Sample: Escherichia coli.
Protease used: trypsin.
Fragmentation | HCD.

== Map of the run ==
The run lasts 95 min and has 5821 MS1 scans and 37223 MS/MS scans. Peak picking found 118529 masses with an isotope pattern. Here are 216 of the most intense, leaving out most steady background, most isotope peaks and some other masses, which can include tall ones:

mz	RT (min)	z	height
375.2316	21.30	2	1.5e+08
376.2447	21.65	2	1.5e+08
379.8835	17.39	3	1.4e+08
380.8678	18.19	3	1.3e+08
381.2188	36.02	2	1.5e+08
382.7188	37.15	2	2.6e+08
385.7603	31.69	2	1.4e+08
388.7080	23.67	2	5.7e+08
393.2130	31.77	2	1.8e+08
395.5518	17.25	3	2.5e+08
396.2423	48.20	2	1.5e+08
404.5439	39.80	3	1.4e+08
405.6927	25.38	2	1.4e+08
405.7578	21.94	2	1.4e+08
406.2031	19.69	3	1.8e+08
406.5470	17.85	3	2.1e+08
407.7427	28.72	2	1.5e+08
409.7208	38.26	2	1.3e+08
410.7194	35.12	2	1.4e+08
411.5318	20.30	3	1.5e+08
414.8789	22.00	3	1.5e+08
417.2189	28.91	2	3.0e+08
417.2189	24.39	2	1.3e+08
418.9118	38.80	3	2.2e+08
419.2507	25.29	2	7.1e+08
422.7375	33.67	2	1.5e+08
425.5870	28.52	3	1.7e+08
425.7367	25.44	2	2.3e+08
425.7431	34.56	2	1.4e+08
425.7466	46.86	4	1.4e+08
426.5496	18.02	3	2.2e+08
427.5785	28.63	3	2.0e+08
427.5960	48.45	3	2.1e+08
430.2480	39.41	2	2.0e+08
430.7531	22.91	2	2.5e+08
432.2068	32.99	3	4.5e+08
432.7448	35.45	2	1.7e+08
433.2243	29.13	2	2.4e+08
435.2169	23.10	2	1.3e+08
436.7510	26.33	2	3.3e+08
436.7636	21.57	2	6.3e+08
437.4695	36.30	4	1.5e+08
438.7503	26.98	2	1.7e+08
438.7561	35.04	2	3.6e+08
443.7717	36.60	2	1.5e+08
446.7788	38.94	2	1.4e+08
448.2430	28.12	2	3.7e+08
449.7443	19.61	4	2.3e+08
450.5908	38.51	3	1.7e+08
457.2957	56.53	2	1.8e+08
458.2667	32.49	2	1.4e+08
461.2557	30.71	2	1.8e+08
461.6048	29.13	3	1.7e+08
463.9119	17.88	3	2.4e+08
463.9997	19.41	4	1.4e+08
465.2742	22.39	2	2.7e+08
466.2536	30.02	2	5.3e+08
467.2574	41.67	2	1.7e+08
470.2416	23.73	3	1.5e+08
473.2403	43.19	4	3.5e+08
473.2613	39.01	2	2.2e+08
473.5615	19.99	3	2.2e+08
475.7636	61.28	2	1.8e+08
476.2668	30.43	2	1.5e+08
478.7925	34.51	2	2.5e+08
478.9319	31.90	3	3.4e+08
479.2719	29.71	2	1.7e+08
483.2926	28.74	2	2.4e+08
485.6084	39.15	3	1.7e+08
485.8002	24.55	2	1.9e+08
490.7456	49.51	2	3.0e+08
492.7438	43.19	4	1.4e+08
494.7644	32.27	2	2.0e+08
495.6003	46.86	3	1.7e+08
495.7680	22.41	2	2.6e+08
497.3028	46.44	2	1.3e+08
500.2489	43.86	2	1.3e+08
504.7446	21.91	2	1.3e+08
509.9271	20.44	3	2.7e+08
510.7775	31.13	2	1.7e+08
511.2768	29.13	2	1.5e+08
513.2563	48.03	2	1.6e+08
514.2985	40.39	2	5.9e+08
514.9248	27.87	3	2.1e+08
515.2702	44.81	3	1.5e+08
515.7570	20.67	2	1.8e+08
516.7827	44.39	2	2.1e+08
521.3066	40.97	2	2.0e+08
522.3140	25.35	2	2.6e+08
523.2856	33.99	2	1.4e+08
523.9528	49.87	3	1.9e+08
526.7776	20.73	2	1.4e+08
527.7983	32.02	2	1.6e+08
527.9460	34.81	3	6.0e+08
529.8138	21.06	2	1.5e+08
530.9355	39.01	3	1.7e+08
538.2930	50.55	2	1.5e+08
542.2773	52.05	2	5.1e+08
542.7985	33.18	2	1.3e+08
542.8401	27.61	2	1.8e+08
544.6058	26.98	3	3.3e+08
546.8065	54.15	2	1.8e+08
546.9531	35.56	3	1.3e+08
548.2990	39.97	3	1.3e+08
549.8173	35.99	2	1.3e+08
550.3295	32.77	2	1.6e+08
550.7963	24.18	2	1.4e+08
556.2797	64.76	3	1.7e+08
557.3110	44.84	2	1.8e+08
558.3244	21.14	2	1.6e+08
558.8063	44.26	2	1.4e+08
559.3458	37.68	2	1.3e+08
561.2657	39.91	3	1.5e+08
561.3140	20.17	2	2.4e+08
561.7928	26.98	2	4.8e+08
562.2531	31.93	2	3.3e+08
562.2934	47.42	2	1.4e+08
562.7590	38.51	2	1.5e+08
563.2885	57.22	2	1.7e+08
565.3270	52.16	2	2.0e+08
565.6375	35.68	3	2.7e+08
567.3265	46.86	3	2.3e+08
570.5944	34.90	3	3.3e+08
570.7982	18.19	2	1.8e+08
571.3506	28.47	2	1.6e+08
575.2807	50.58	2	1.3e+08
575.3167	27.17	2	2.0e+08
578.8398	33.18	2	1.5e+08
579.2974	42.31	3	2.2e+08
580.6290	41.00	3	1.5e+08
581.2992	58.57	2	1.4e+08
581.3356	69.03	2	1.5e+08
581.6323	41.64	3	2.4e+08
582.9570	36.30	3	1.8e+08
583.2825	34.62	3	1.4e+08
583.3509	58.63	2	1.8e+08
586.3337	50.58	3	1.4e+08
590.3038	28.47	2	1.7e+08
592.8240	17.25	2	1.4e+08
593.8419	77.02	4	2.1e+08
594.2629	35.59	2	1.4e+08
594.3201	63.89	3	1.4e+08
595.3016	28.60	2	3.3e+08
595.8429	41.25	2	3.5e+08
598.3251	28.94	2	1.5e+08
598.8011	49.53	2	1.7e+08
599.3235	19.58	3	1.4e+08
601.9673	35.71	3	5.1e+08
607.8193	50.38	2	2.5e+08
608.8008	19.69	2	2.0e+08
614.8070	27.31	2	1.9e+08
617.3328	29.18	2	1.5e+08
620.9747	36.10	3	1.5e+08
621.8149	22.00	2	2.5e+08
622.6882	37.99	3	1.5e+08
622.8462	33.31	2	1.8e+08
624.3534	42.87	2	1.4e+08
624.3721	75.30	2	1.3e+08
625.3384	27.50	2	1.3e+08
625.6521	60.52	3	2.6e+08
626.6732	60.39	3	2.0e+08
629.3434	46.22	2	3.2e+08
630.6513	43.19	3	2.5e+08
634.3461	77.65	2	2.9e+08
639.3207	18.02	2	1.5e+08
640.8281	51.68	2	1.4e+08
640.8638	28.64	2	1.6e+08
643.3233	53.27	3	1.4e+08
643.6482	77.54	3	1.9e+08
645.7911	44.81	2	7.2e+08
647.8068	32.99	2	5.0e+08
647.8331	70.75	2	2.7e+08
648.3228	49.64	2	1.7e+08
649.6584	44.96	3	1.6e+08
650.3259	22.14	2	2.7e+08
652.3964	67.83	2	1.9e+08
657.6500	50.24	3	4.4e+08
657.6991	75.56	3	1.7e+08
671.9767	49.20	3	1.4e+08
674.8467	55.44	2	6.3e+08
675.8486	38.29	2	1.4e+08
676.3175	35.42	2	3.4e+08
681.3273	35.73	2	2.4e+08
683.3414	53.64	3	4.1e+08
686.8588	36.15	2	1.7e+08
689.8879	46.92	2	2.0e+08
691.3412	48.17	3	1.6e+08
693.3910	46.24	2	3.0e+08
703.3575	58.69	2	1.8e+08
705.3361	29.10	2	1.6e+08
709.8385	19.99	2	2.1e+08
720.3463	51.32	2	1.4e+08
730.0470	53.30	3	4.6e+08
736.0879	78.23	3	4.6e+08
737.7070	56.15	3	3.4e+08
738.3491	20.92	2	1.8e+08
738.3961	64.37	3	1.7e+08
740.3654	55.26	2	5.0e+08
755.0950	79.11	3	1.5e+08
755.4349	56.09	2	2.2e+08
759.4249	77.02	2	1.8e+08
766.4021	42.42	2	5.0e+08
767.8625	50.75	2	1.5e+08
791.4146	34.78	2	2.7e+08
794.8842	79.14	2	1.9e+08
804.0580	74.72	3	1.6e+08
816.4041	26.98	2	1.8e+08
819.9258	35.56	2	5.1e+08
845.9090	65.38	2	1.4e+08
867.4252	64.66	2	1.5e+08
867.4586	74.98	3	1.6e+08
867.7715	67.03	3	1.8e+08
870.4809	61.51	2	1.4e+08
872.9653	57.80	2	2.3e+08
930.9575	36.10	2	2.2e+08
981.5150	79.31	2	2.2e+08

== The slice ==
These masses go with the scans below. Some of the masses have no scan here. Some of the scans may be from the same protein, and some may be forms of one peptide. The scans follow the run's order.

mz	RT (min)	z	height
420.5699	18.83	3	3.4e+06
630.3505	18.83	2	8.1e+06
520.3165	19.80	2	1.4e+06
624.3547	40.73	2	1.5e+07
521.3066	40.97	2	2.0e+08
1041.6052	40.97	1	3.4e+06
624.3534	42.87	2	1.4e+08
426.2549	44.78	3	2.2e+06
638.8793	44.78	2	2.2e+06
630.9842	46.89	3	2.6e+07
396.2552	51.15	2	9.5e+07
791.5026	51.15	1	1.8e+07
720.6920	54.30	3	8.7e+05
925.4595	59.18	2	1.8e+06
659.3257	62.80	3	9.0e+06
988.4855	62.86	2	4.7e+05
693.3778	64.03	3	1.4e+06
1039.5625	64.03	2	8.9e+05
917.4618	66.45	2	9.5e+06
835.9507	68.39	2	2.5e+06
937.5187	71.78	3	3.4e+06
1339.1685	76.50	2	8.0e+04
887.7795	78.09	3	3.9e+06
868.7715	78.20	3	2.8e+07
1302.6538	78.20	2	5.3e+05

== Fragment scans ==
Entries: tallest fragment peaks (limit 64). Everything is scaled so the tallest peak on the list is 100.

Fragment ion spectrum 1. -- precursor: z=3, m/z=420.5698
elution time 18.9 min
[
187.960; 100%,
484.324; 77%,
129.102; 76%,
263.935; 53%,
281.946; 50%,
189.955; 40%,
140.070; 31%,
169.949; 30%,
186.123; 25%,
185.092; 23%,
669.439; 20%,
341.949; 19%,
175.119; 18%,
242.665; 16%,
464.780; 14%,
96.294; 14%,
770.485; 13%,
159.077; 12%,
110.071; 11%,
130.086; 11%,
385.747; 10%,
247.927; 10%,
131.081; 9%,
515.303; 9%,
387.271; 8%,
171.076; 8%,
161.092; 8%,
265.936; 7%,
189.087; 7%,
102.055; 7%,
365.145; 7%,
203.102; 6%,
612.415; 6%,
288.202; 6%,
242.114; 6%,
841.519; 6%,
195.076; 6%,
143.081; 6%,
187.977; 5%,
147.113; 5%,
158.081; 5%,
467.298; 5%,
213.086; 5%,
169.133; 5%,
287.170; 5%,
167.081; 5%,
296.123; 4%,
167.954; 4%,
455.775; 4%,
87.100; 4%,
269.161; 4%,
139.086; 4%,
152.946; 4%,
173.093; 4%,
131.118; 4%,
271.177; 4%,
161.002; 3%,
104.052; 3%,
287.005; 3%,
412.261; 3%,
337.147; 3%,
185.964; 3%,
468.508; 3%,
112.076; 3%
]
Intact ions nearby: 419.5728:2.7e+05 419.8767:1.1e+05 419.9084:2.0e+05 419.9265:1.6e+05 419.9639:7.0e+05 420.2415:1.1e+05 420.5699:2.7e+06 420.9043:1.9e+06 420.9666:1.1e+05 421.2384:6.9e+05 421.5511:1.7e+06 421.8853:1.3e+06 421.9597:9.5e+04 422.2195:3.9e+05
Likeliest peptide: ETTSATGKPVLR, firm
Explained peaks: 102.055: a1, 175.119: y1, 203.102: a2, 213.086: b2-H2O, 242.665: y4++, 269.161: int. TGK-H2O, 271.177: y2-NH3, 287.170: int. TGK, 288.202: y2, 385.747: y7++, 387.271: y3, 412.261: y8-H2O++, 455.775: y9-H2O++, 464.780: y9++, 467.298: y4-NH3, 484.324: y4, 515.303: y10++, 612.415: y5, 669.439: y6, 770.485: y7, 841.519: y8

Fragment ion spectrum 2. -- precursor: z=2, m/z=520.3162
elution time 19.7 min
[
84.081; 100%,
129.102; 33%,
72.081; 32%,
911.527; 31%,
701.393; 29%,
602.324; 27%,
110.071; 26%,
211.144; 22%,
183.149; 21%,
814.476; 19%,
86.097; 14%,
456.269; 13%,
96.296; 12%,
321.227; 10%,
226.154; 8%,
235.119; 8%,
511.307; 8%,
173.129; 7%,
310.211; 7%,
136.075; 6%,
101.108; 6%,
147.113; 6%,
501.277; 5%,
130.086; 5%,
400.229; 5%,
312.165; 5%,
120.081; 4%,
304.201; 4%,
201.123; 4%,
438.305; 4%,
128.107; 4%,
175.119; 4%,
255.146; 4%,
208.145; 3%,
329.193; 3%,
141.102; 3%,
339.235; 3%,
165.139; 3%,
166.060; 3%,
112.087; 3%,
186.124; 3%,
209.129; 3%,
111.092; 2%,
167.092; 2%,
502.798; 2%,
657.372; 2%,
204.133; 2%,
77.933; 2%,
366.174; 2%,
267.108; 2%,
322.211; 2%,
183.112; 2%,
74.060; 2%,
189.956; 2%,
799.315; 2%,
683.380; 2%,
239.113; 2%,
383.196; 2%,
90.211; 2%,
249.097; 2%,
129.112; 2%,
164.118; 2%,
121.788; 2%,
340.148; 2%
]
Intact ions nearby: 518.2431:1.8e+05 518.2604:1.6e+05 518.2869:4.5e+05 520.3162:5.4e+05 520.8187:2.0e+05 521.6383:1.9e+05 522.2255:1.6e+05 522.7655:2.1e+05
Likeliest peptide: KPLVTTAGPR, firm
Explained peaks: 72.081: immonium V, 74.060: immonium T, 84.081: immonium K-NH3, 86.097: immonium L/I, 101.108: a1, 112.087: immonium R-NH3, 129.112: immonium R, 173.129: int. VT-CO, 175.119: y1, 183.112: int. VT-H2O, 183.149: int. PL-CO, 201.123: int. VT, 208.145: b2-H2O, 209.129: b2-NH3, 211.144: int. PL, 226.154: b2, 255.146: y2-NH3, 310.211: int. PLV, 312.165: y3-NH3, 321.227: b3-H2O, 322.211: b3-NH3, 329.193: y3, 339.235: b3, 400.229: y4, 438.305: b4, 456.269: y9++, 501.277: y5, 511.307: precursor-H2O++, 602.324: y6, 683.380: y7-H2O, 701.393: y7, 814.476: y8, 911.527: y9

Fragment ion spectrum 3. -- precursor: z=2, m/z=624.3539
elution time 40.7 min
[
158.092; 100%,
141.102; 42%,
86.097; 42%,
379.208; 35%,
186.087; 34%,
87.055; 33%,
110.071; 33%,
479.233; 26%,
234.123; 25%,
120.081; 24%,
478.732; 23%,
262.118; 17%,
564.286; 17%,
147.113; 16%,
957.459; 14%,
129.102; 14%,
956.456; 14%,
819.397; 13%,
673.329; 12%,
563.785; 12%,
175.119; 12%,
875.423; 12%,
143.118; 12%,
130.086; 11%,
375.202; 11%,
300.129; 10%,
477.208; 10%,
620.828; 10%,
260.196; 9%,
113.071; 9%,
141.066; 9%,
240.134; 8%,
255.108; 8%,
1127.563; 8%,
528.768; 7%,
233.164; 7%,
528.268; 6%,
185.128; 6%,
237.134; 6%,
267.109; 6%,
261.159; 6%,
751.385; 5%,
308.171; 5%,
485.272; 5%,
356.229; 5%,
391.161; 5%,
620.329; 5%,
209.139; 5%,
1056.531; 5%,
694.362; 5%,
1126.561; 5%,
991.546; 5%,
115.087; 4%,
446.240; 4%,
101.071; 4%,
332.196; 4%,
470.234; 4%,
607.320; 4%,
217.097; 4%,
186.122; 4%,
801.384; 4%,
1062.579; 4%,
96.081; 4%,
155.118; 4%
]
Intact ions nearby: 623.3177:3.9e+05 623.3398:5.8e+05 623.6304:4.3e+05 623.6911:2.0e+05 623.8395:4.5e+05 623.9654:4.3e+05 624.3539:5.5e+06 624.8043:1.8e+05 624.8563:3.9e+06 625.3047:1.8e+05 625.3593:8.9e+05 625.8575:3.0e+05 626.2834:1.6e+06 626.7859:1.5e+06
Likeliest peptide: (cam)-KAVEFQDILK, tentative; else K(cam)AVEFQDILK, speculative
Same sequence; the site is what is uncertain.
Explained peaks, assuming the first: 86.097: immonium L/I, 101.071: immonium Q, 120.081: immonium F, 129.102: y1-H2O, 130.086: y1-NH3, 147.113: y1, 186.122: b1, 240.134: b2-NH3, 260.196: y2, 356.229: b3, 485.272: b4, 875.423: b7, 991.546: y8, 1062.579: y9

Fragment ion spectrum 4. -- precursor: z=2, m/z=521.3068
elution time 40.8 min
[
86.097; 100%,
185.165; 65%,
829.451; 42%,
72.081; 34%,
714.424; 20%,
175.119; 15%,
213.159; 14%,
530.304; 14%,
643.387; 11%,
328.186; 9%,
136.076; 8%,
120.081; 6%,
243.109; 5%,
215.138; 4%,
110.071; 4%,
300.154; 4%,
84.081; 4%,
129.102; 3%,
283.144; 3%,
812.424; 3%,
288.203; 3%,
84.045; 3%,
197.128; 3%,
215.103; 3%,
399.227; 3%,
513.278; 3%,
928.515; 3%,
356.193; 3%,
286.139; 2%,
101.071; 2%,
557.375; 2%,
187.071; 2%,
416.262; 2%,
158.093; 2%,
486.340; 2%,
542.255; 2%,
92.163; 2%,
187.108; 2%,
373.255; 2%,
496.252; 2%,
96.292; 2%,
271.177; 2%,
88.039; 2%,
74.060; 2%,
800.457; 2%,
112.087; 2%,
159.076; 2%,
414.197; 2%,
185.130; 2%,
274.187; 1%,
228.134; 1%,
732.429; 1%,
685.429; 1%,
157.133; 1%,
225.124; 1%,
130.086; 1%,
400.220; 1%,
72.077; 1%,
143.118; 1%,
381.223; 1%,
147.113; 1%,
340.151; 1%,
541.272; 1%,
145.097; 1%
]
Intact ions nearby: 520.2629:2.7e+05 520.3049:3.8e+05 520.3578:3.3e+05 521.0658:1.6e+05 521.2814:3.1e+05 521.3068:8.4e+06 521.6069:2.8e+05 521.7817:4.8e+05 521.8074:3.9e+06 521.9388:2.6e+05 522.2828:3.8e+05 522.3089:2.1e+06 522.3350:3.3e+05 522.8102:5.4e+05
Likeliest peptide: LVDAINQLR, firm
Explained peaks: 72.081: immonium V, 84.045: immonium Q-NH3, 86.097: immonium L/I, 88.039: immonium D, 101.071: immonium Q, 112.087: immonium R-NH3, 157.133: int. AI-CO, 158.093: y1-NH3, 159.076: int. DA-CO, 175.119: y1, 185.130: int. AI, 185.165: a2, 187.071: int. DA, 187.108: int. VD-CO, 213.159: b2, 215.103: int. VD, 228.134: int. IN, 243.109: int. NQ, 271.177: y2-NH3, 286.139: int. VDA, 288.203: y2, 300.154: int. DAI, 328.186: b3, 356.193: int. INQ, 399.227: b4, 414.197: int. DAIN, 416.262: y3, 513.278: y4-NH3, 530.304: y4, 643.387: y5, 714.424: y6, 812.424: y7-NH3, 829.451: y7, 928.515: y8
Probable second peptide in the scan: ELDQALVVR/2 at m/z 521.80, with 274.187: y2, 373.255: y3, 486.340: y4, 557.375: y5, 800.457: y7

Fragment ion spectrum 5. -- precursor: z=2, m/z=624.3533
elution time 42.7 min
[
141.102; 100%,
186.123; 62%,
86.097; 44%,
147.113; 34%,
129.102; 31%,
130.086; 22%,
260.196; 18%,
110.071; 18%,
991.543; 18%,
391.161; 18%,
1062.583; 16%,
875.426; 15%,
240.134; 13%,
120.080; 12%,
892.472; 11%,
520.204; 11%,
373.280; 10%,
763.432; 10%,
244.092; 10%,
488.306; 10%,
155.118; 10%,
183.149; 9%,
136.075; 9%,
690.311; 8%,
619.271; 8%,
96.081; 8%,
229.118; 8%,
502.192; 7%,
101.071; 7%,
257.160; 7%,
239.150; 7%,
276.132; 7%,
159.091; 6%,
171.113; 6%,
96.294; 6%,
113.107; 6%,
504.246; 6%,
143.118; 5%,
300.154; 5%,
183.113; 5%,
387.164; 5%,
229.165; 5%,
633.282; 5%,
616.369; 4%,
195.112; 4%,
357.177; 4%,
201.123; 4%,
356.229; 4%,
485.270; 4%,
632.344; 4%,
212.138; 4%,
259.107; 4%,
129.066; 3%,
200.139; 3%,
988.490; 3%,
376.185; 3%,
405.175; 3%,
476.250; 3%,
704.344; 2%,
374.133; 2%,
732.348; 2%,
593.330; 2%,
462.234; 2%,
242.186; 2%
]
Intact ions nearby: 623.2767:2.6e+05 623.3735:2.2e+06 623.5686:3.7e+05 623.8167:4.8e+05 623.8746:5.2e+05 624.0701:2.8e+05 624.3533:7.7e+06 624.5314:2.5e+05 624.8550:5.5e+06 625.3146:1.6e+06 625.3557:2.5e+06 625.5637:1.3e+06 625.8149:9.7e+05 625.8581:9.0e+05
Likeliest peptide: (cam)-KAVEFQDILK, fair; else K(cam)AVEFQDILK, speculative
Same sequence; the site is what is uncertain.
Explained peaks, assuming the first: 86.097: immonium L/I, 101.071: immonium Q, 120.080: immonium F, 129.102: y1-H2O, 130.086: y1-NH3, 143.118: int. AV-CO, 147.113: y1, 171.113: int. AV, 186.123: b1, 201.123: int. VE-CO, 229.118: int. VE, 229.165: a2, 239.150: b2-H2O, 240.134: b2-NH3, 242.186: y2-H2O, 244.092: int. QD, 257.160: b2, 260.196: y2, 276.132: int. FQ, 300.154: int. AVE, 356.229: b3, 357.177: int. QDI, 373.280: y3, 376.185: int. VEF, 387.164: int. EFQ-H2O, 391.161: int. FQD, 405.175: int. EFQ, 485.270: b4, 488.306: y4, 504.246: int. VEFQ, 520.204: int. EFQD, 616.369: y5, 632.344: b5, 763.432: y6, 875.426: b7, 892.472: y7, 991.543: y8, 1062.583: y9

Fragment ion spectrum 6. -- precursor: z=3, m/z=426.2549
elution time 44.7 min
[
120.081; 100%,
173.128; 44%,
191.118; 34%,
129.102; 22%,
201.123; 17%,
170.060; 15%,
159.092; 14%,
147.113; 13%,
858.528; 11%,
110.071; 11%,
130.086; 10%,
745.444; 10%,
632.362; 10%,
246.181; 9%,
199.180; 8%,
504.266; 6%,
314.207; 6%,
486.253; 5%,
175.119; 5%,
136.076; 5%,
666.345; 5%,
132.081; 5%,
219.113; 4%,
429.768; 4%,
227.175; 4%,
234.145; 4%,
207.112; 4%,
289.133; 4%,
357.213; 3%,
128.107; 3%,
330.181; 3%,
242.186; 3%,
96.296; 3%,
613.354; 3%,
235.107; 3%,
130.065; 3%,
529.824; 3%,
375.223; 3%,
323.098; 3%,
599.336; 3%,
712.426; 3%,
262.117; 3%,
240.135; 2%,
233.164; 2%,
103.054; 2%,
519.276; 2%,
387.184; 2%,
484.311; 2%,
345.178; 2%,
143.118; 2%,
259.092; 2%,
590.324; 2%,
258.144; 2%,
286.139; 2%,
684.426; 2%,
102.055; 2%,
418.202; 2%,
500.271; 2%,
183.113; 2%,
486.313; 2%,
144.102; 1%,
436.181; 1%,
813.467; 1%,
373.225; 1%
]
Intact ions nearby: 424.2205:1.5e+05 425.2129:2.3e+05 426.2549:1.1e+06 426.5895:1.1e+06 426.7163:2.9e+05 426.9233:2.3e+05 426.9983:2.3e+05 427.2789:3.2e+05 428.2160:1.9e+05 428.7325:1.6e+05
Likeliest peptide: AFSILLKEEVK, firm
Explained peaks: 102.055: immonium E, 120.081: immonium F, 129.102: y1-H2O, 130.086: y1-NH3, 147.113: y1, 173.128: int. SI-CO, 183.113: int. SI-H2O, 191.118: a2, 199.180: int. IL-CO, 201.123: int. SI, 207.112: int. FS-CO, 219.113: b2, 227.175: int. IL, 235.107: int. FS, 240.135: int. KE-H2O, 242.186: int. LK, 246.181: y2, 258.144: int. KE, 259.092: int. EE, 314.207: int. SIL, 357.213: y3-H2O, 373.225: y6++, 375.223: y3, 387.184: int. KEE, 429.768: y7++, 484.311: int. LLKE, 486.253: y4-H2O, 486.313: y8++, 500.271: int. LKEE, 504.266: y4, 529.824: y9++, 632.362: y5, 745.444: y6, 858.528: y7

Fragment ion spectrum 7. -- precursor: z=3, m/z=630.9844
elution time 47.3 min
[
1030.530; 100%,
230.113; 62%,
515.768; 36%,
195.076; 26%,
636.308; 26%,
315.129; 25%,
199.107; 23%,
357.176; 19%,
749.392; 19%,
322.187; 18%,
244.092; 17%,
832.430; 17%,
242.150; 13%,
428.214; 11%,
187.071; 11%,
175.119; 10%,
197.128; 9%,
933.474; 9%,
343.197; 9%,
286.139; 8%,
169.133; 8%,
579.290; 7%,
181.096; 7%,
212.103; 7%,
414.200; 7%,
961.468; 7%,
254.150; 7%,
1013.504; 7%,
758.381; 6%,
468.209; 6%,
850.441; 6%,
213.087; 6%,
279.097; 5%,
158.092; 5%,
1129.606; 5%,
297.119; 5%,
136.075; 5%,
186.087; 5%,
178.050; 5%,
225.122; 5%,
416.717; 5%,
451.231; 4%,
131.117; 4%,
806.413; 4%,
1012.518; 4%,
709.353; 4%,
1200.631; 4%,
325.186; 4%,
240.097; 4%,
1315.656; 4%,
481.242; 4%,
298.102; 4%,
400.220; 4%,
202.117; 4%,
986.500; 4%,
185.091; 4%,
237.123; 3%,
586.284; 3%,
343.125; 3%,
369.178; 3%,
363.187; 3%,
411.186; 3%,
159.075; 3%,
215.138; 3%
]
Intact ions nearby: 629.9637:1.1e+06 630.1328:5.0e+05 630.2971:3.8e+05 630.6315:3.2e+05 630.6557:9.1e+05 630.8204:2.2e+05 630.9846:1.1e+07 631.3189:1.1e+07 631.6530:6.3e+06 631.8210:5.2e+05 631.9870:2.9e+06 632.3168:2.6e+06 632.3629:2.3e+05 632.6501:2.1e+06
Likeliest peptide: TQLQDAVPM(cam)TLGQEFR, speculative
Explained peaks: 158.092: y1-NH3, 175.119: y1, 202.117: a2, 212.103: b2-H2O, 213.087: b2-NH3, 230.113: b2, 286.139: int. DAV, 315.129: int. QDA, 322.187: y2, 325.186: b3-H2O, 343.197: b3, 357.176: int. LQD, 400.220: int. TLGQ, 414.200: int. QDAV, 416.717: y7-H2O++, 428.214: int. LQDA, 451.231: y3, 579.290: y4, 586.284: b5, 636.308: y5, 749.392: y6, 832.430: y7-H2O, 850.441: y7

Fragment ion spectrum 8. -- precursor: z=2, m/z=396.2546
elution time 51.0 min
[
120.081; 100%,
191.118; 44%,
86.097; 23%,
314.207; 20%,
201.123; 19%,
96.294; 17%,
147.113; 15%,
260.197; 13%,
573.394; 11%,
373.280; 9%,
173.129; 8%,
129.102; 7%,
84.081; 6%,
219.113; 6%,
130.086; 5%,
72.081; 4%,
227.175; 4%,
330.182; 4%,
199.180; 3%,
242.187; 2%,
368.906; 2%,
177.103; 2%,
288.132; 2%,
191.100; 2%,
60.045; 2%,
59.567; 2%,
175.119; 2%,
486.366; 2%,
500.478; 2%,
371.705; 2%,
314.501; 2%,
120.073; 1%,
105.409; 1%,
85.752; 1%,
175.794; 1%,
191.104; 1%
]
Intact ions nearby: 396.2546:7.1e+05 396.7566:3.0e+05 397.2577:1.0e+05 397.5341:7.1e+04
Against scan 6, this peptide measures about 485.25 Da lighter. The peaks in common include scan 6's b2 and y1. Moved by the same mass: that scan's y6 to 260.197 (y2 here), y7 to 373.280 (y3 here).
Likeliest peptide: AFSILLK, firm
Explained peaks: 60.045: immonium S, 84.081: immonium K-NH3, 86.097: immonium L/I, 120.081: immonium F, 129.102: y1-H2O, 130.086: y1-NH3, 147.113: y1, 173.129: int. SI-CO, 191.118: a2, 199.180: int. IL-CO, 201.123: int. SI, 219.113: b2, 227.175: int. IL, 242.187: y2-H2O, 260.197: y2, 288.132: b3-H2O, 314.207: int. SIL, 373.280: y3, 486.366: y4, 573.394: y5

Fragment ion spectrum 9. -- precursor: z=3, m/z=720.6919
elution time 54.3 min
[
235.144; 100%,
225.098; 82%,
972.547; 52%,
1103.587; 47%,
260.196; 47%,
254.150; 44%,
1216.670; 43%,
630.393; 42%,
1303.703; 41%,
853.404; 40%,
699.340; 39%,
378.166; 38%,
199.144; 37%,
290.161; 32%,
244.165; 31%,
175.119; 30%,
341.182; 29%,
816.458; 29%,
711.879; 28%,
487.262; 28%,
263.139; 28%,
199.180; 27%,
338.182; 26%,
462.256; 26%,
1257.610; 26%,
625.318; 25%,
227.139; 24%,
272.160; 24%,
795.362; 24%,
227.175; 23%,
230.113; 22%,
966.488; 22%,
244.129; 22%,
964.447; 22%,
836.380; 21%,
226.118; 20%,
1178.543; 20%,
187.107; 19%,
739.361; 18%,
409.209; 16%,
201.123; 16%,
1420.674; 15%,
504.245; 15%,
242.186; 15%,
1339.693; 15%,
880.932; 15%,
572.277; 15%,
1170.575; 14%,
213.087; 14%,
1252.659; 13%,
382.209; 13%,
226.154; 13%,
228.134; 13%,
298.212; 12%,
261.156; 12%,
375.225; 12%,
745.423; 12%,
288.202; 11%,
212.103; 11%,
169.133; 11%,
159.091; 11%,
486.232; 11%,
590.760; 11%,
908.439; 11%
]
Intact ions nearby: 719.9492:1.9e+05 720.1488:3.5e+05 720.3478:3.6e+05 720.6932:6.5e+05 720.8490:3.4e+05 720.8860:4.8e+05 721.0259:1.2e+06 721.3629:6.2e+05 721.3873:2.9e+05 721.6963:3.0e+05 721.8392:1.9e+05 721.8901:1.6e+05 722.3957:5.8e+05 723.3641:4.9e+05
Likeliest peptide: (cam)-ITQPDKYSGFLNNYSDLK, fair
Explained peaks: 242.186: y2-H2O, 244.165: a2, 254.150: b2-H2O, 260.196: y2, 272.160: b2, 341.182: int. PDK, 375.225: y3, 382.209: b3-H2O, 462.256: y4, 504.245: int. PDKY, 625.318: y5, 739.361: y6, 836.380: y7-NH3, 853.404: y7, 880.932: y15++, 966.488: y8, 1170.575: y10, 1257.610: y11, 1420.674: y12

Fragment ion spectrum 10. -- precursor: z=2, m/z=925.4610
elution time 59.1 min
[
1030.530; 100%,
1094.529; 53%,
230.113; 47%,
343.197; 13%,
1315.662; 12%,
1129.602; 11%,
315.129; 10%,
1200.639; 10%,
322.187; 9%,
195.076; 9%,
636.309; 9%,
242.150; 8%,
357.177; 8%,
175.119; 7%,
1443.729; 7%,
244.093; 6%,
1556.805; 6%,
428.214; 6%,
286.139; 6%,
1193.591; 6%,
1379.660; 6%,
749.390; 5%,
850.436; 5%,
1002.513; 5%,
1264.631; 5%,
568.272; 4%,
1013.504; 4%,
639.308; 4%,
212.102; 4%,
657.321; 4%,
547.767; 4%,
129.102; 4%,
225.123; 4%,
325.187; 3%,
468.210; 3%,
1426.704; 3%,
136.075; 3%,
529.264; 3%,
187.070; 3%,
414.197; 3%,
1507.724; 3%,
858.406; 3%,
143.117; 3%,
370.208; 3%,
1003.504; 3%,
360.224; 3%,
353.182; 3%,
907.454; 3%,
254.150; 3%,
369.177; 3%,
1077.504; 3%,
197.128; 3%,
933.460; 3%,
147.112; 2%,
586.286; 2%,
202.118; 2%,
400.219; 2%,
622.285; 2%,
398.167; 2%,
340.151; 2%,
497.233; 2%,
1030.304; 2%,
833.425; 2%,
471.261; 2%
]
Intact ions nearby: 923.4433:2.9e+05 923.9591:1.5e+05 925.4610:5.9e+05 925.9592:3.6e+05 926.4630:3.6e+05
Likeliest peptide: TQLQDAVPM(ox)TLGQEFR, firm
Explained peaks: 175.119: y1, 187.070: int. DA, 197.128: int. VP, 202.118: a2, 212.102: b2-H2O, 230.113: b2, 242.150: int. QL, 244.093: int. QD, 286.139: int. DAV, 315.129: int. QDA, 322.187: y2, 325.187: b3-H2O, 343.197: b3, 357.177: int. LQD, 370.208: int. QLQ, 400.219: int. TLGQ, 414.197: int. QDAV, 428.214: int. LQDA, 471.261: b4, 547.767: y9++, 568.272: b5-H2O, 586.286: b5, 636.309: y5, 639.308: b6-H2O, 657.321: b6, 749.390: y6, 850.436: y7, 1030.530: y9-CH4SO, 1077.504: y9-NH3, 1094.529: y9, 1129.602: y10-CH4SO, 1193.591: y10, 1200.639: y11-CH4SO, 1264.631: y11, 1315.662: y12-CH4SO, 1379.660: y12, 1443.729: y13-CH4SO, 1507.724: y13, 1556.805: y14-CH4SO

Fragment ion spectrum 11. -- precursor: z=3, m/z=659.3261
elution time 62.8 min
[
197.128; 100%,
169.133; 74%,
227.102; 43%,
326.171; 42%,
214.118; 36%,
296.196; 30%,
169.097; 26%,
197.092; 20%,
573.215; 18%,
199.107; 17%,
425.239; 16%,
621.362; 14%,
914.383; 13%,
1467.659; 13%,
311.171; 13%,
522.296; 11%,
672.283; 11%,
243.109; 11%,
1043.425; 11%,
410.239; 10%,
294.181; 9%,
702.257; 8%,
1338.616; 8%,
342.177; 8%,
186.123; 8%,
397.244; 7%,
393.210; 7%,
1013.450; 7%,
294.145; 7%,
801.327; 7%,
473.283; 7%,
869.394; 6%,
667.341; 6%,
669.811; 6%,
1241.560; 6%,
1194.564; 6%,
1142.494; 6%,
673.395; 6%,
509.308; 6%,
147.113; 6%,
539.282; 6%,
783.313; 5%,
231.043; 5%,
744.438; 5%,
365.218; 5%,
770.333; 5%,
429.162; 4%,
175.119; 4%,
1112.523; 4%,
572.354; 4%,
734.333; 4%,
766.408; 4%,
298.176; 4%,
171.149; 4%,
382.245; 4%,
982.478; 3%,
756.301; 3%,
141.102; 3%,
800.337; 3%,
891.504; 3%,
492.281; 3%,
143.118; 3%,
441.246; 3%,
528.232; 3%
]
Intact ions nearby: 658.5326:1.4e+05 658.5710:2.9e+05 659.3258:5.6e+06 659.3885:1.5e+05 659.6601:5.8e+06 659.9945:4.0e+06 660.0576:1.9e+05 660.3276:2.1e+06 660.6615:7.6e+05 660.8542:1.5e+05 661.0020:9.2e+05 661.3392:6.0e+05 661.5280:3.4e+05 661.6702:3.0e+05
Likeliest peptide: VNPVVPEVVNQVC(gsh)FK, good
Explained peaks: 147.113: y1, 186.123: a2, 197.092: b2-NH3, 214.118: b2, 294.145: b3-NH3, 294.181: y2, 296.196: int. PVV, 311.171: b3, 326.171: int. VPE, 342.177: int. VNQ, 382.245: a4, 393.210: b4-NH3, 410.239: b4, 425.239: int. VVPE, 441.246: int. VVNQ, 492.281: b5-NH3, 509.308: b5, 539.282: int. PEVVN, 621.362: int. PVVPEV, 667.341: int. PEVVNQ, 702.257: y3, 734.333: y10++, 783.313: y4-H2O, 801.327: y4, 1043.425: y6, 1142.494: y7, 1241.560: y8, 1467.659: y10

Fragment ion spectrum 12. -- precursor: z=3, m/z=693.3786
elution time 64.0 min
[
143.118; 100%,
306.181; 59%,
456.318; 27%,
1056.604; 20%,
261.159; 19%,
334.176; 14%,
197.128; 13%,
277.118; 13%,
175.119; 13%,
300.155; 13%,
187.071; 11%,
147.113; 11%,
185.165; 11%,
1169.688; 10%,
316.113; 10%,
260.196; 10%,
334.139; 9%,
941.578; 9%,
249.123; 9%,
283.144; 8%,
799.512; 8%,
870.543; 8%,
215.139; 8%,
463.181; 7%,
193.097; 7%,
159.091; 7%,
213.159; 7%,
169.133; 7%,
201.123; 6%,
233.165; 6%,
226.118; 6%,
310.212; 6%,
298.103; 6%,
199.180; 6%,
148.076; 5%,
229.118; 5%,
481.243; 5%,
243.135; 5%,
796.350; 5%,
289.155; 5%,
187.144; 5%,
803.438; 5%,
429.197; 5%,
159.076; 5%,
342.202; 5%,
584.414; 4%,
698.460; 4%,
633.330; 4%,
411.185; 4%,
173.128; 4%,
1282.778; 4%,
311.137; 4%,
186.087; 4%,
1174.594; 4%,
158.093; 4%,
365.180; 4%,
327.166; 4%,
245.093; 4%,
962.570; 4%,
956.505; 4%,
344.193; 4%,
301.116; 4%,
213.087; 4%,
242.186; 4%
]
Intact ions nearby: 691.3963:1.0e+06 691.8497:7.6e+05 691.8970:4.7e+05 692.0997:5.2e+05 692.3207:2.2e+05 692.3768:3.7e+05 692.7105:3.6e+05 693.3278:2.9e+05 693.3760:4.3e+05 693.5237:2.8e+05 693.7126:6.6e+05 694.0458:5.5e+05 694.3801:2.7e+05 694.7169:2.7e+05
Likeliest peptide: (cam)-LYFEGELIDAATNKPVIK, fair
Explained peaks: 143.118: a1, 147.113: y1, 159.076: int. EG-CO, 169.133: int. PV-CO, 185.165: int. VI-CO, 187.071: int. EG, 197.128: int. PV, 201.123: int. ID-CO, 213.159: int. VI, 215.139: int. EL-CO, 229.118: int. ID, 242.186: y2-H2O, 243.135: int. EL, 249.123: int. FE-CO, 260.196: y2, 277.118: int. FE, 283.144: int. YF-CO, 298.103: int. EGE-H2O, 300.155: int. GEL, 306.181: a2, 310.212: int. PVI, 311.137: int. YF, 316.113: int. EGE, 334.139: int. FEG, 334.176: b2, 342.202: int. LID, 344.193: int. TNK, 429.197: int. EGEL, 456.318: y4, 463.181: int. FEGE, 481.243: b3, 584.414: y5, 698.460: y6, 796.350: b6, 799.512: y7, 870.543: y8, 941.578: y9, 1056.604: y10, 1169.688: y11, 1282.778: y12

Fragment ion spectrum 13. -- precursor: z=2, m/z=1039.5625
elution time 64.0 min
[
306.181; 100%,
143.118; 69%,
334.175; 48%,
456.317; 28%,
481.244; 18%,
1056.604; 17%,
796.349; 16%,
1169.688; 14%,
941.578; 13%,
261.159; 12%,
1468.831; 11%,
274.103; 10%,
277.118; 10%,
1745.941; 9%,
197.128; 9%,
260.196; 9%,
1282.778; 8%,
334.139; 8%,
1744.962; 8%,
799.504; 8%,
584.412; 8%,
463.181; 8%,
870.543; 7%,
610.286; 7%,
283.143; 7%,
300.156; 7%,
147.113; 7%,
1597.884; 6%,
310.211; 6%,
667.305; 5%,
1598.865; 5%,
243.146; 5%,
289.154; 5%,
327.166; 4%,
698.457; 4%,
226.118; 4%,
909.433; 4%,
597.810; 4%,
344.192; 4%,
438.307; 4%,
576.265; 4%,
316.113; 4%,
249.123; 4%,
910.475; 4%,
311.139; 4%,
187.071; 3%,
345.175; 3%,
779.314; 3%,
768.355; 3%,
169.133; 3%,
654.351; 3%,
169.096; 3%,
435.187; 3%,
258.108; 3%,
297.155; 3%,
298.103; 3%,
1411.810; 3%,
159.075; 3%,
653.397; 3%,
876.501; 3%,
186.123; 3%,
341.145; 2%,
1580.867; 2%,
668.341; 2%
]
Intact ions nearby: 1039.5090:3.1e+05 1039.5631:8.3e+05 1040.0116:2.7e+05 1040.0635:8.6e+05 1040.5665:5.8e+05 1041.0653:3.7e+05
Likeliest peptide: (cam)-LYFEGELIDAATNKPVIK, fair
Explained peaks: 143.118: a1, 147.113: y1, 159.075: int. EG-CO, 169.133: int. PV-CO, 187.071: int. EG, 197.128: int. PV, 243.146: int. NK, 249.123: int. FE-CO, 258.108: int. DAA, 260.196: y2, 277.118: int. FE, 283.143: int. YF-CO, 298.103: int. EGE-H2O, 300.156: int. GEL, 306.181: a2, 310.211: int. PVI, 311.139: int. YF, 316.113: int. EGE, 334.139: int. FEG, 334.175: b2, 344.192: int. TNK, 438.307: y4-H2O, 456.317: y4, 463.181: int. FEGE, 481.244: b3, 584.412: y5, 610.286: b4, 667.305: b5, 698.457: y6, 768.355: a6, 796.349: b6, 799.504: y7, 870.543: y8, 909.433: b7, 941.578: y9, 1056.604: y10, 1169.688: y11, 1282.778: y12, 1411.810: y13, 1468.831: y14, 1597.884: y15

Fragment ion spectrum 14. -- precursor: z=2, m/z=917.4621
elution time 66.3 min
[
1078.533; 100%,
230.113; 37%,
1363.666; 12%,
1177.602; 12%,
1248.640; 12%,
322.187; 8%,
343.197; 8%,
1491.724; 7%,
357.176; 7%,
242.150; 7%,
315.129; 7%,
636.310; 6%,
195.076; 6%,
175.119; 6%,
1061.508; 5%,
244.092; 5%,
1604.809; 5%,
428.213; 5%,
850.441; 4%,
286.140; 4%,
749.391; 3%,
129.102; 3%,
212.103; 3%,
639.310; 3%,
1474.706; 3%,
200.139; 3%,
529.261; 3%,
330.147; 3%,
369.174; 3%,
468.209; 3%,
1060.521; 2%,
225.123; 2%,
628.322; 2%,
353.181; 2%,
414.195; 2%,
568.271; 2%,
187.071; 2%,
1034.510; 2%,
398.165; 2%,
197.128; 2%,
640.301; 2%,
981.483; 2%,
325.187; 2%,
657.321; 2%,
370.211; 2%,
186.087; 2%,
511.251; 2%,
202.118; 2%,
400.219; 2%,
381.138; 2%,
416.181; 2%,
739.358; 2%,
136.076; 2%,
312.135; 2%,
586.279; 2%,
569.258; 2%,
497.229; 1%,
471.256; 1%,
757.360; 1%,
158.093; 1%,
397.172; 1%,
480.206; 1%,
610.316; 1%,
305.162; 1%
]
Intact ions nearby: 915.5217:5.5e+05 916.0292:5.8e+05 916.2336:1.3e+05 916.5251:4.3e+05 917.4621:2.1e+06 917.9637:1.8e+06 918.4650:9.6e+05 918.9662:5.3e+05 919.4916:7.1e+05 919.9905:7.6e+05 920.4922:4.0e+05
Against scan 10, the neutral mass is about 16.00 Da lighter. The peaks in common include that scan's b4, b5, b6, y1, y2, y5, y6 and y7. Moved by the same mass: that scan's y9 to 1078.533, y10 to 1177.602, y11 to 1248.640, y12 to 1363.666, y13 to 1491.724.
Likeliest peptide: TQLQDAVPMTLGQEFR, firm
Explained peaks: 158.093: y1-NH3, 175.119: y1, 186.087: int. GQ, 187.071: int. DA, 197.128: int. VP, 202.118: a2, 212.103: b2-H2O, 230.113: b2, 242.150: int. QL, 244.092: int. QD, 286.140: int. DAV, 305.162: y2-NH3, 312.135: int. PMT-H2O, 315.129: int. QDA, 322.187: y2, 325.187: b3-H2O, 330.147: int. PMT, 343.197: b3, 357.176: int. LQD, 370.211: int. QLQ, 400.219: int. TLGQ, 414.195: int. QDAV, 428.213: int. LQDA, 471.256: b4, 568.271: b5-H2O, 569.258: b5-NH3, 586.279: b5, 636.310: y5, 639.310: b6-H2O, 657.321: b6, 739.358: b7-NH3, 749.391: y6, 850.441: y7, 981.483: y8, 1060.521: y9-H2O, 1061.508: y9-NH3, 1078.533: y9, 1177.602: y10, 1248.640: y11, 1363.666: y12, 1474.706: y13-NH3, 1491.724: y13, 1604.809: y14

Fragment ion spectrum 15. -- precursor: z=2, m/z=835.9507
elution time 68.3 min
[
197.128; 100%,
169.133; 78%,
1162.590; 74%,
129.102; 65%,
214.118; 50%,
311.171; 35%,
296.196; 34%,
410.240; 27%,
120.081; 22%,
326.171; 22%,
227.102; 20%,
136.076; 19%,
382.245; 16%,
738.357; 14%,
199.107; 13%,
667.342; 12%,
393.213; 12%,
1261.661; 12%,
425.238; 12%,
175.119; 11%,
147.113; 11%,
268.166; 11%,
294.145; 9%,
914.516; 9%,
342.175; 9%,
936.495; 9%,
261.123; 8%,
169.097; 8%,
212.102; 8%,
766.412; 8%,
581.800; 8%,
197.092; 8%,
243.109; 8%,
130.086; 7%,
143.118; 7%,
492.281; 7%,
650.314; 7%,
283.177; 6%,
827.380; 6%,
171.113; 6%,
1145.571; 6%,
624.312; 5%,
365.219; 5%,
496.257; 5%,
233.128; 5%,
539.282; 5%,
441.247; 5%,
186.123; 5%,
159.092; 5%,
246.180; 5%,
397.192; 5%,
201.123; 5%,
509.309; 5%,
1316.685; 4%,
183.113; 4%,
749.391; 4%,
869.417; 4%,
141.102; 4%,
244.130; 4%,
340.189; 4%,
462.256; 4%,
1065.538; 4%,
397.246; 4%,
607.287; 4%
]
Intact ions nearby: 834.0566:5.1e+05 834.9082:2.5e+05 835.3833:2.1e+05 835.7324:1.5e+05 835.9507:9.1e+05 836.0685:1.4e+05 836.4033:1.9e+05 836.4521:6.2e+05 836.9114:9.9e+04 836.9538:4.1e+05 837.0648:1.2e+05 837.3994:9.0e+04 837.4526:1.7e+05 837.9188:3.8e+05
Compared with scan 11, the neutral mass is about 305.07 Da lighter. Shared peaks include scan 11's b2, b3, b4, b5 and y1. Moved by the same mass: that scan's y3 to 397.192, y4 to 496.257, y6 to 738.357, y8 to 936.495, y10 to 1162.590.
Likeliest peptide: VNPVVPEVVNQVCFK, firm
Explained peaks: 120.081: immonium F, 129.102: y1-H2O, 130.086: y1-NH3, 147.113: y1, 186.123: a2, 197.092: b2-NH3, 214.118: b2, 283.177: a3, 294.145: b3-NH3, 296.196: int. PVV, 311.171: b3, 326.171: int. VPE, 342.175: int. VNQ, 382.245: a4, 393.213: b4-NH3, 397.192: y3, 410.240: b4, 425.238: int. VVPE, 441.247: int. VVNQ, 492.281: b5-NH3, 496.257: y4, 509.309: b5, 539.282: int. PEVVN, 581.800: y10++, 607.287: y5-NH3, 624.312: y5, 667.342: int. PEVVNQ, 738.357: y6, 936.495: y8, 1065.538: y9, 1145.571: y10-NH3, 1162.590: y10, 1261.661: y11

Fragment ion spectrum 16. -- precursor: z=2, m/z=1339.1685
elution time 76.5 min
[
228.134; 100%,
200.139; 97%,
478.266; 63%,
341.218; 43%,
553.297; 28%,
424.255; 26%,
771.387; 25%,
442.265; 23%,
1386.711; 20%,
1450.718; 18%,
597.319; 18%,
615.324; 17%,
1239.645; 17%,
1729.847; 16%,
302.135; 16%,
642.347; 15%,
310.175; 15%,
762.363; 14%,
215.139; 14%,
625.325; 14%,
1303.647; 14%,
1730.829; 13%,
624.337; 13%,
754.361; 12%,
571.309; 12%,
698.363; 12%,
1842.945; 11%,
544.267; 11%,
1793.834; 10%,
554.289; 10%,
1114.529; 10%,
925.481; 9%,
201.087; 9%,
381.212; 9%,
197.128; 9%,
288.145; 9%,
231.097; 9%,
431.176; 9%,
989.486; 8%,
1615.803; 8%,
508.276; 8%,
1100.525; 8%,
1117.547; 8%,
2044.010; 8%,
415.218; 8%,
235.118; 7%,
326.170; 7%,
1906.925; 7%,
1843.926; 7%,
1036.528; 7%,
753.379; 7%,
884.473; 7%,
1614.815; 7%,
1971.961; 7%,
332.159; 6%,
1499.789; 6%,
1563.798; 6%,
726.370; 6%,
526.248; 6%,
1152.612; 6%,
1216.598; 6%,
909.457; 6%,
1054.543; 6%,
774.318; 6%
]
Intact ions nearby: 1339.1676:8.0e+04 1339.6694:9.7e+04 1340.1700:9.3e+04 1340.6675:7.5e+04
Likeliest peptide: (cam)-GLLTEAELDDIFSVQNLM(ox)HPAYK, fair
Explained peaks: 197.128: int. LT-H2O, 200.139: a2, 201.087: int. EA, 215.139: int. LT, 228.134: b2, 231.097: int. TE, 235.118: int. HP, 302.135: int. TEA, 310.175: y2, 332.159: int. PAY, 341.218: b3, 381.212: y3, 415.218: int. LTEA, 424.255: b4-H2O, 431.176: int. TEAE, 442.265: b4, 478.266: y4, 553.297: b5-H2O, 571.309: b5, 615.324: y5, 624.337: b6-H2O, 642.347: b6, 698.363: y6-CH4SO, 753.379: b7-H2O, 762.363: y6, 771.387: b7, 884.473: b8, 989.486: y8, 1100.525: b19++, 1114.529: b10, 1117.547: y9, 1152.612: y10-CH4SO, 1239.645: y11-CH4SO, 1303.647: y11, 1386.711: y12-CH4SO, 1450.718: y12, 1499.789: y13-CH4SO, 1563.798: y13, 1614.815: y14-CH4SO, 1729.847: y15-CH4SO, 1793.834: y15, 1842.945: y16-CH4SO, 1906.925: y16

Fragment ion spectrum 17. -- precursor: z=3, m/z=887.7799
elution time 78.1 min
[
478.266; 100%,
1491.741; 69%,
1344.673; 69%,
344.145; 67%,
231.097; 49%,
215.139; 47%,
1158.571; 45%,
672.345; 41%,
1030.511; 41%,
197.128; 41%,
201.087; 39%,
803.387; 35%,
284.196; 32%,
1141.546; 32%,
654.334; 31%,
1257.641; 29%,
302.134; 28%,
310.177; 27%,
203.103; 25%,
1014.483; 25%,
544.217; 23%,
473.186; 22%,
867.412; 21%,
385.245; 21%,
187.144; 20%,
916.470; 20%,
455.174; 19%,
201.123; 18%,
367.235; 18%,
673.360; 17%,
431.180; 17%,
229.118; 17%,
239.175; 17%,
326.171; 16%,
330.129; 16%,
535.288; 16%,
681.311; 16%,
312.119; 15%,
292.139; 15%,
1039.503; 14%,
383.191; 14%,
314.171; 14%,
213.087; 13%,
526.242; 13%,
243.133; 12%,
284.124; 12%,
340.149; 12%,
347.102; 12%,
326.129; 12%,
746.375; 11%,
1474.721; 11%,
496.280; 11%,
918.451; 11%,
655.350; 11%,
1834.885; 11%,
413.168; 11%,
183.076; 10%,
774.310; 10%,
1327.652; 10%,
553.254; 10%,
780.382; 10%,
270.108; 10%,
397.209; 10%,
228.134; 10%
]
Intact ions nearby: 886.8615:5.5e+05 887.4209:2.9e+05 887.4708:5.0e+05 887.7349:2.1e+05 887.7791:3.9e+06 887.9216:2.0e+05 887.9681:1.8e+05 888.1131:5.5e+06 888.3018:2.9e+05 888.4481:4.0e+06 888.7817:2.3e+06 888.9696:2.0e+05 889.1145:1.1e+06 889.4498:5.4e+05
Likeliest peptide: GLLTEAELDDIFSVQNLMH(cam)PAYK, fair
Explained peaks: 183.076: int. EA-H2O, 187.144: int. LT-CO, 197.128: int. LT-H2O, 201.087: int. EA, 201.123: int. LD-CO, 203.103: int. TE-CO, 213.087: int. TE-H2O, 215.139: int. LT, 228.134: int. VQ, 229.118: int. LD, 231.097: int. TE, 243.133: int. EL, 284.124: int. TEA-H2O, 284.196: b3, 292.139: int. H(cam)P, 302.134: int. TEA, 310.177: y2, 312.119: int. EAE-H2O, 314.171: int. AEL, 326.129: int. MH(cam), 330.129: int. EAE, 344.145: int. LDD, 367.235: b4-H2O, 385.245: b4, 431.180: int. TEAE, 473.186: int. ELDD, 478.266: y4, 496.280: b5-H2O, 526.242: int. H(cam)PAY, 553.254: int. NLMH(cam), 672.345: y5, 746.375: y12++, 803.387: y6, 916.470: y7, 1030.511: y8, 1039.503: b10-H2O, 1141.546: y9-NH3, 1158.571: y9, 1257.641: y10, 1327.652: y11-NH3, 1344.673: y11, 1474.721: y12-NH3, 1491.741: y12, 1834.885: y15

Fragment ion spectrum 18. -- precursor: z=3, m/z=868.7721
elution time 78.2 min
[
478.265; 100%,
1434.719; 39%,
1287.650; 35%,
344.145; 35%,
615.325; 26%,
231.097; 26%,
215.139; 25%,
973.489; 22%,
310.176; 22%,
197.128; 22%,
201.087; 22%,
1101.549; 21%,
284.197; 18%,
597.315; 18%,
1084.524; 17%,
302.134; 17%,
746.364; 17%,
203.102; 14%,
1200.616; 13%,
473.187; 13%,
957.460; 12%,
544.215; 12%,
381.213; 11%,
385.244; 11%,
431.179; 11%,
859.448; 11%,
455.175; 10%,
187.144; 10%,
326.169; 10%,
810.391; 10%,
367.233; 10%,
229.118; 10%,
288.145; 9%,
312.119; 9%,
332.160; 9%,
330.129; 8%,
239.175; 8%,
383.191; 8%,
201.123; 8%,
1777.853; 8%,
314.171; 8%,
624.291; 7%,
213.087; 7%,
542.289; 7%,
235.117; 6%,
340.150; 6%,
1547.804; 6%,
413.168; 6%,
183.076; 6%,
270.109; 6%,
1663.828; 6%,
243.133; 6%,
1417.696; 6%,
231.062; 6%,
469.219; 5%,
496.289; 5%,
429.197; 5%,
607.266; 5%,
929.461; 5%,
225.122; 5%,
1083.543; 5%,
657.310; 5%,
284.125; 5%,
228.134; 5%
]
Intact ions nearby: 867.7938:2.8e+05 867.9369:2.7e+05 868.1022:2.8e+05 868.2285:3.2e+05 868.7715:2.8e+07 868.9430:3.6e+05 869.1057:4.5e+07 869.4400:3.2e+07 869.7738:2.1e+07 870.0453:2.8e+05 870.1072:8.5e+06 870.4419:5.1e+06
Likeliest peptide: GLLTEAELDDIFSVQNLMHPAYK, firm
Explained peaks: 183.076: int. EA-H2O, 187.144: int. LT-CO, 197.128: int. LT-H2O, 201.087: int. EA, 201.123: int. LD-CO, 203.102: int. TE-CO, 213.087: int. TE-H2O, 215.139: int. LT, 225.122: int. EL-H2O, 228.134: int. VQ, 229.118: int. LD, 231.062: int. DD, 231.097: int. TE, 235.117: int. HP, 243.133: int. EL, 284.125: int. TEA-H2O, 284.197: b3, 302.134: int. TEA, 310.176: y2, 312.119: int. EAE-H2O, 314.171: int. AEL, 330.129: int. EAE, 332.160: int. PAY, 344.145: int. LDD, 367.233: b4-H2O, 381.213: y3, 385.244: b4, 429.197: int. AELD, 431.179: int. TEAE, 469.219: int. HPAY, 473.187: int. ELDD, 478.265: y4, 615.325: y5, 746.364: y6, 859.448: y7, 973.489: y8, 1084.524: y9-NH3, 1101.549: y9, 1200.616: y10, 1287.650: y11, 1417.696: y12-NH3, 1434.719: y12, 1547.804: y13, 1777.853: y15

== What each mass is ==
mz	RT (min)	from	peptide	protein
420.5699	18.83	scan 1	ETTSATGKPVLR	ydcL
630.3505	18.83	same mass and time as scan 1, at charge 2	ETTSATGKPVLR	ydcL
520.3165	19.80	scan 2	KPLVTTAGPR	ydcL
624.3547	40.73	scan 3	(cam)-KAVEFQDILK (only a guess)	aspA, if the peptide is right
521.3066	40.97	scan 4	LVDAINQLR	aspA
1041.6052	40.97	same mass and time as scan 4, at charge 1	LVDAINQLR	aspA
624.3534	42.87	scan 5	(cam)-KAVEFQDILK (site uncertain)	aspA
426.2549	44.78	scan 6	AFSILLKEEVK	aspA
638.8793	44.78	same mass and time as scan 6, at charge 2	AFSILLKEEVK	aspA
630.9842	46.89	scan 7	TQLQDAVPM(cam)TLGQEFR (only a guess)	aspA, if the peptide is right
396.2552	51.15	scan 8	AFSILLK	aspA
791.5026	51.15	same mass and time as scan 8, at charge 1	AFSILLK	aspA
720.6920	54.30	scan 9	(cam)-ITQPDKYSGFLNNYSDLK (uncertain)	ydcL, if the peptide is right
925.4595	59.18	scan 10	TQLQDAVPM(ox)TLGQEFR	aspA
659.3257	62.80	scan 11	VNPVVPEVVNQVC(gsh)FK	aspA
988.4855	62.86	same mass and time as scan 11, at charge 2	VNPVVPEVVNQVC(gsh)FK	aspA
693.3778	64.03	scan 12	(cam)-LYFEGELIDAATNKPVIK (uncertain)	ydcL, if the peptide is right
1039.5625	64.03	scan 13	(cam)-LYFEGELIDAATNKPVIK (uncertain)	ydcL, if the peptide is right
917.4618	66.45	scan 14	TQLQDAVPMTLGQEFR	aspA
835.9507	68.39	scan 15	VNPVVPEVVNQVCFK	aspA
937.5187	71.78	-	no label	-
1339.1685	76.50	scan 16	(cam)-GLLTEAELDDIFSVQNLM(ox)HPAYK (uncertain)	aspA, if the peptide is right
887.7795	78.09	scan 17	GLLTEAELDDIFSVQNLMH(cam)PAYK (uncertain)	aspA, if the peptide is right
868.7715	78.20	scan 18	GLLTEAELDDIFSVQNLMHPAYK	aspA
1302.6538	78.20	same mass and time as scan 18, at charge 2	GLLTEAELDDIFSVQNLMHPAYK	aspA

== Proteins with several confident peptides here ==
- Scans 1 and 2: 2 peptides of Uncharacterized lipoprotein YdcL (ydcL, P64452). These scans cover residues 43-54 and 109-118 of its 222 residues. Scans 9, 12 and 13 may belong here too.
- Scans 4, 5, 6, 8, 10, 11, 14, 15 and 18: 7 peptides of Aspartate ammonia-lyase (aspA, Q8XDS0). These scans cover residues 163-171, 177-186, 190-216, 328-342 and 446-468 of its 478 residues. Scans 3, 7, 16 and 17 may belong here too.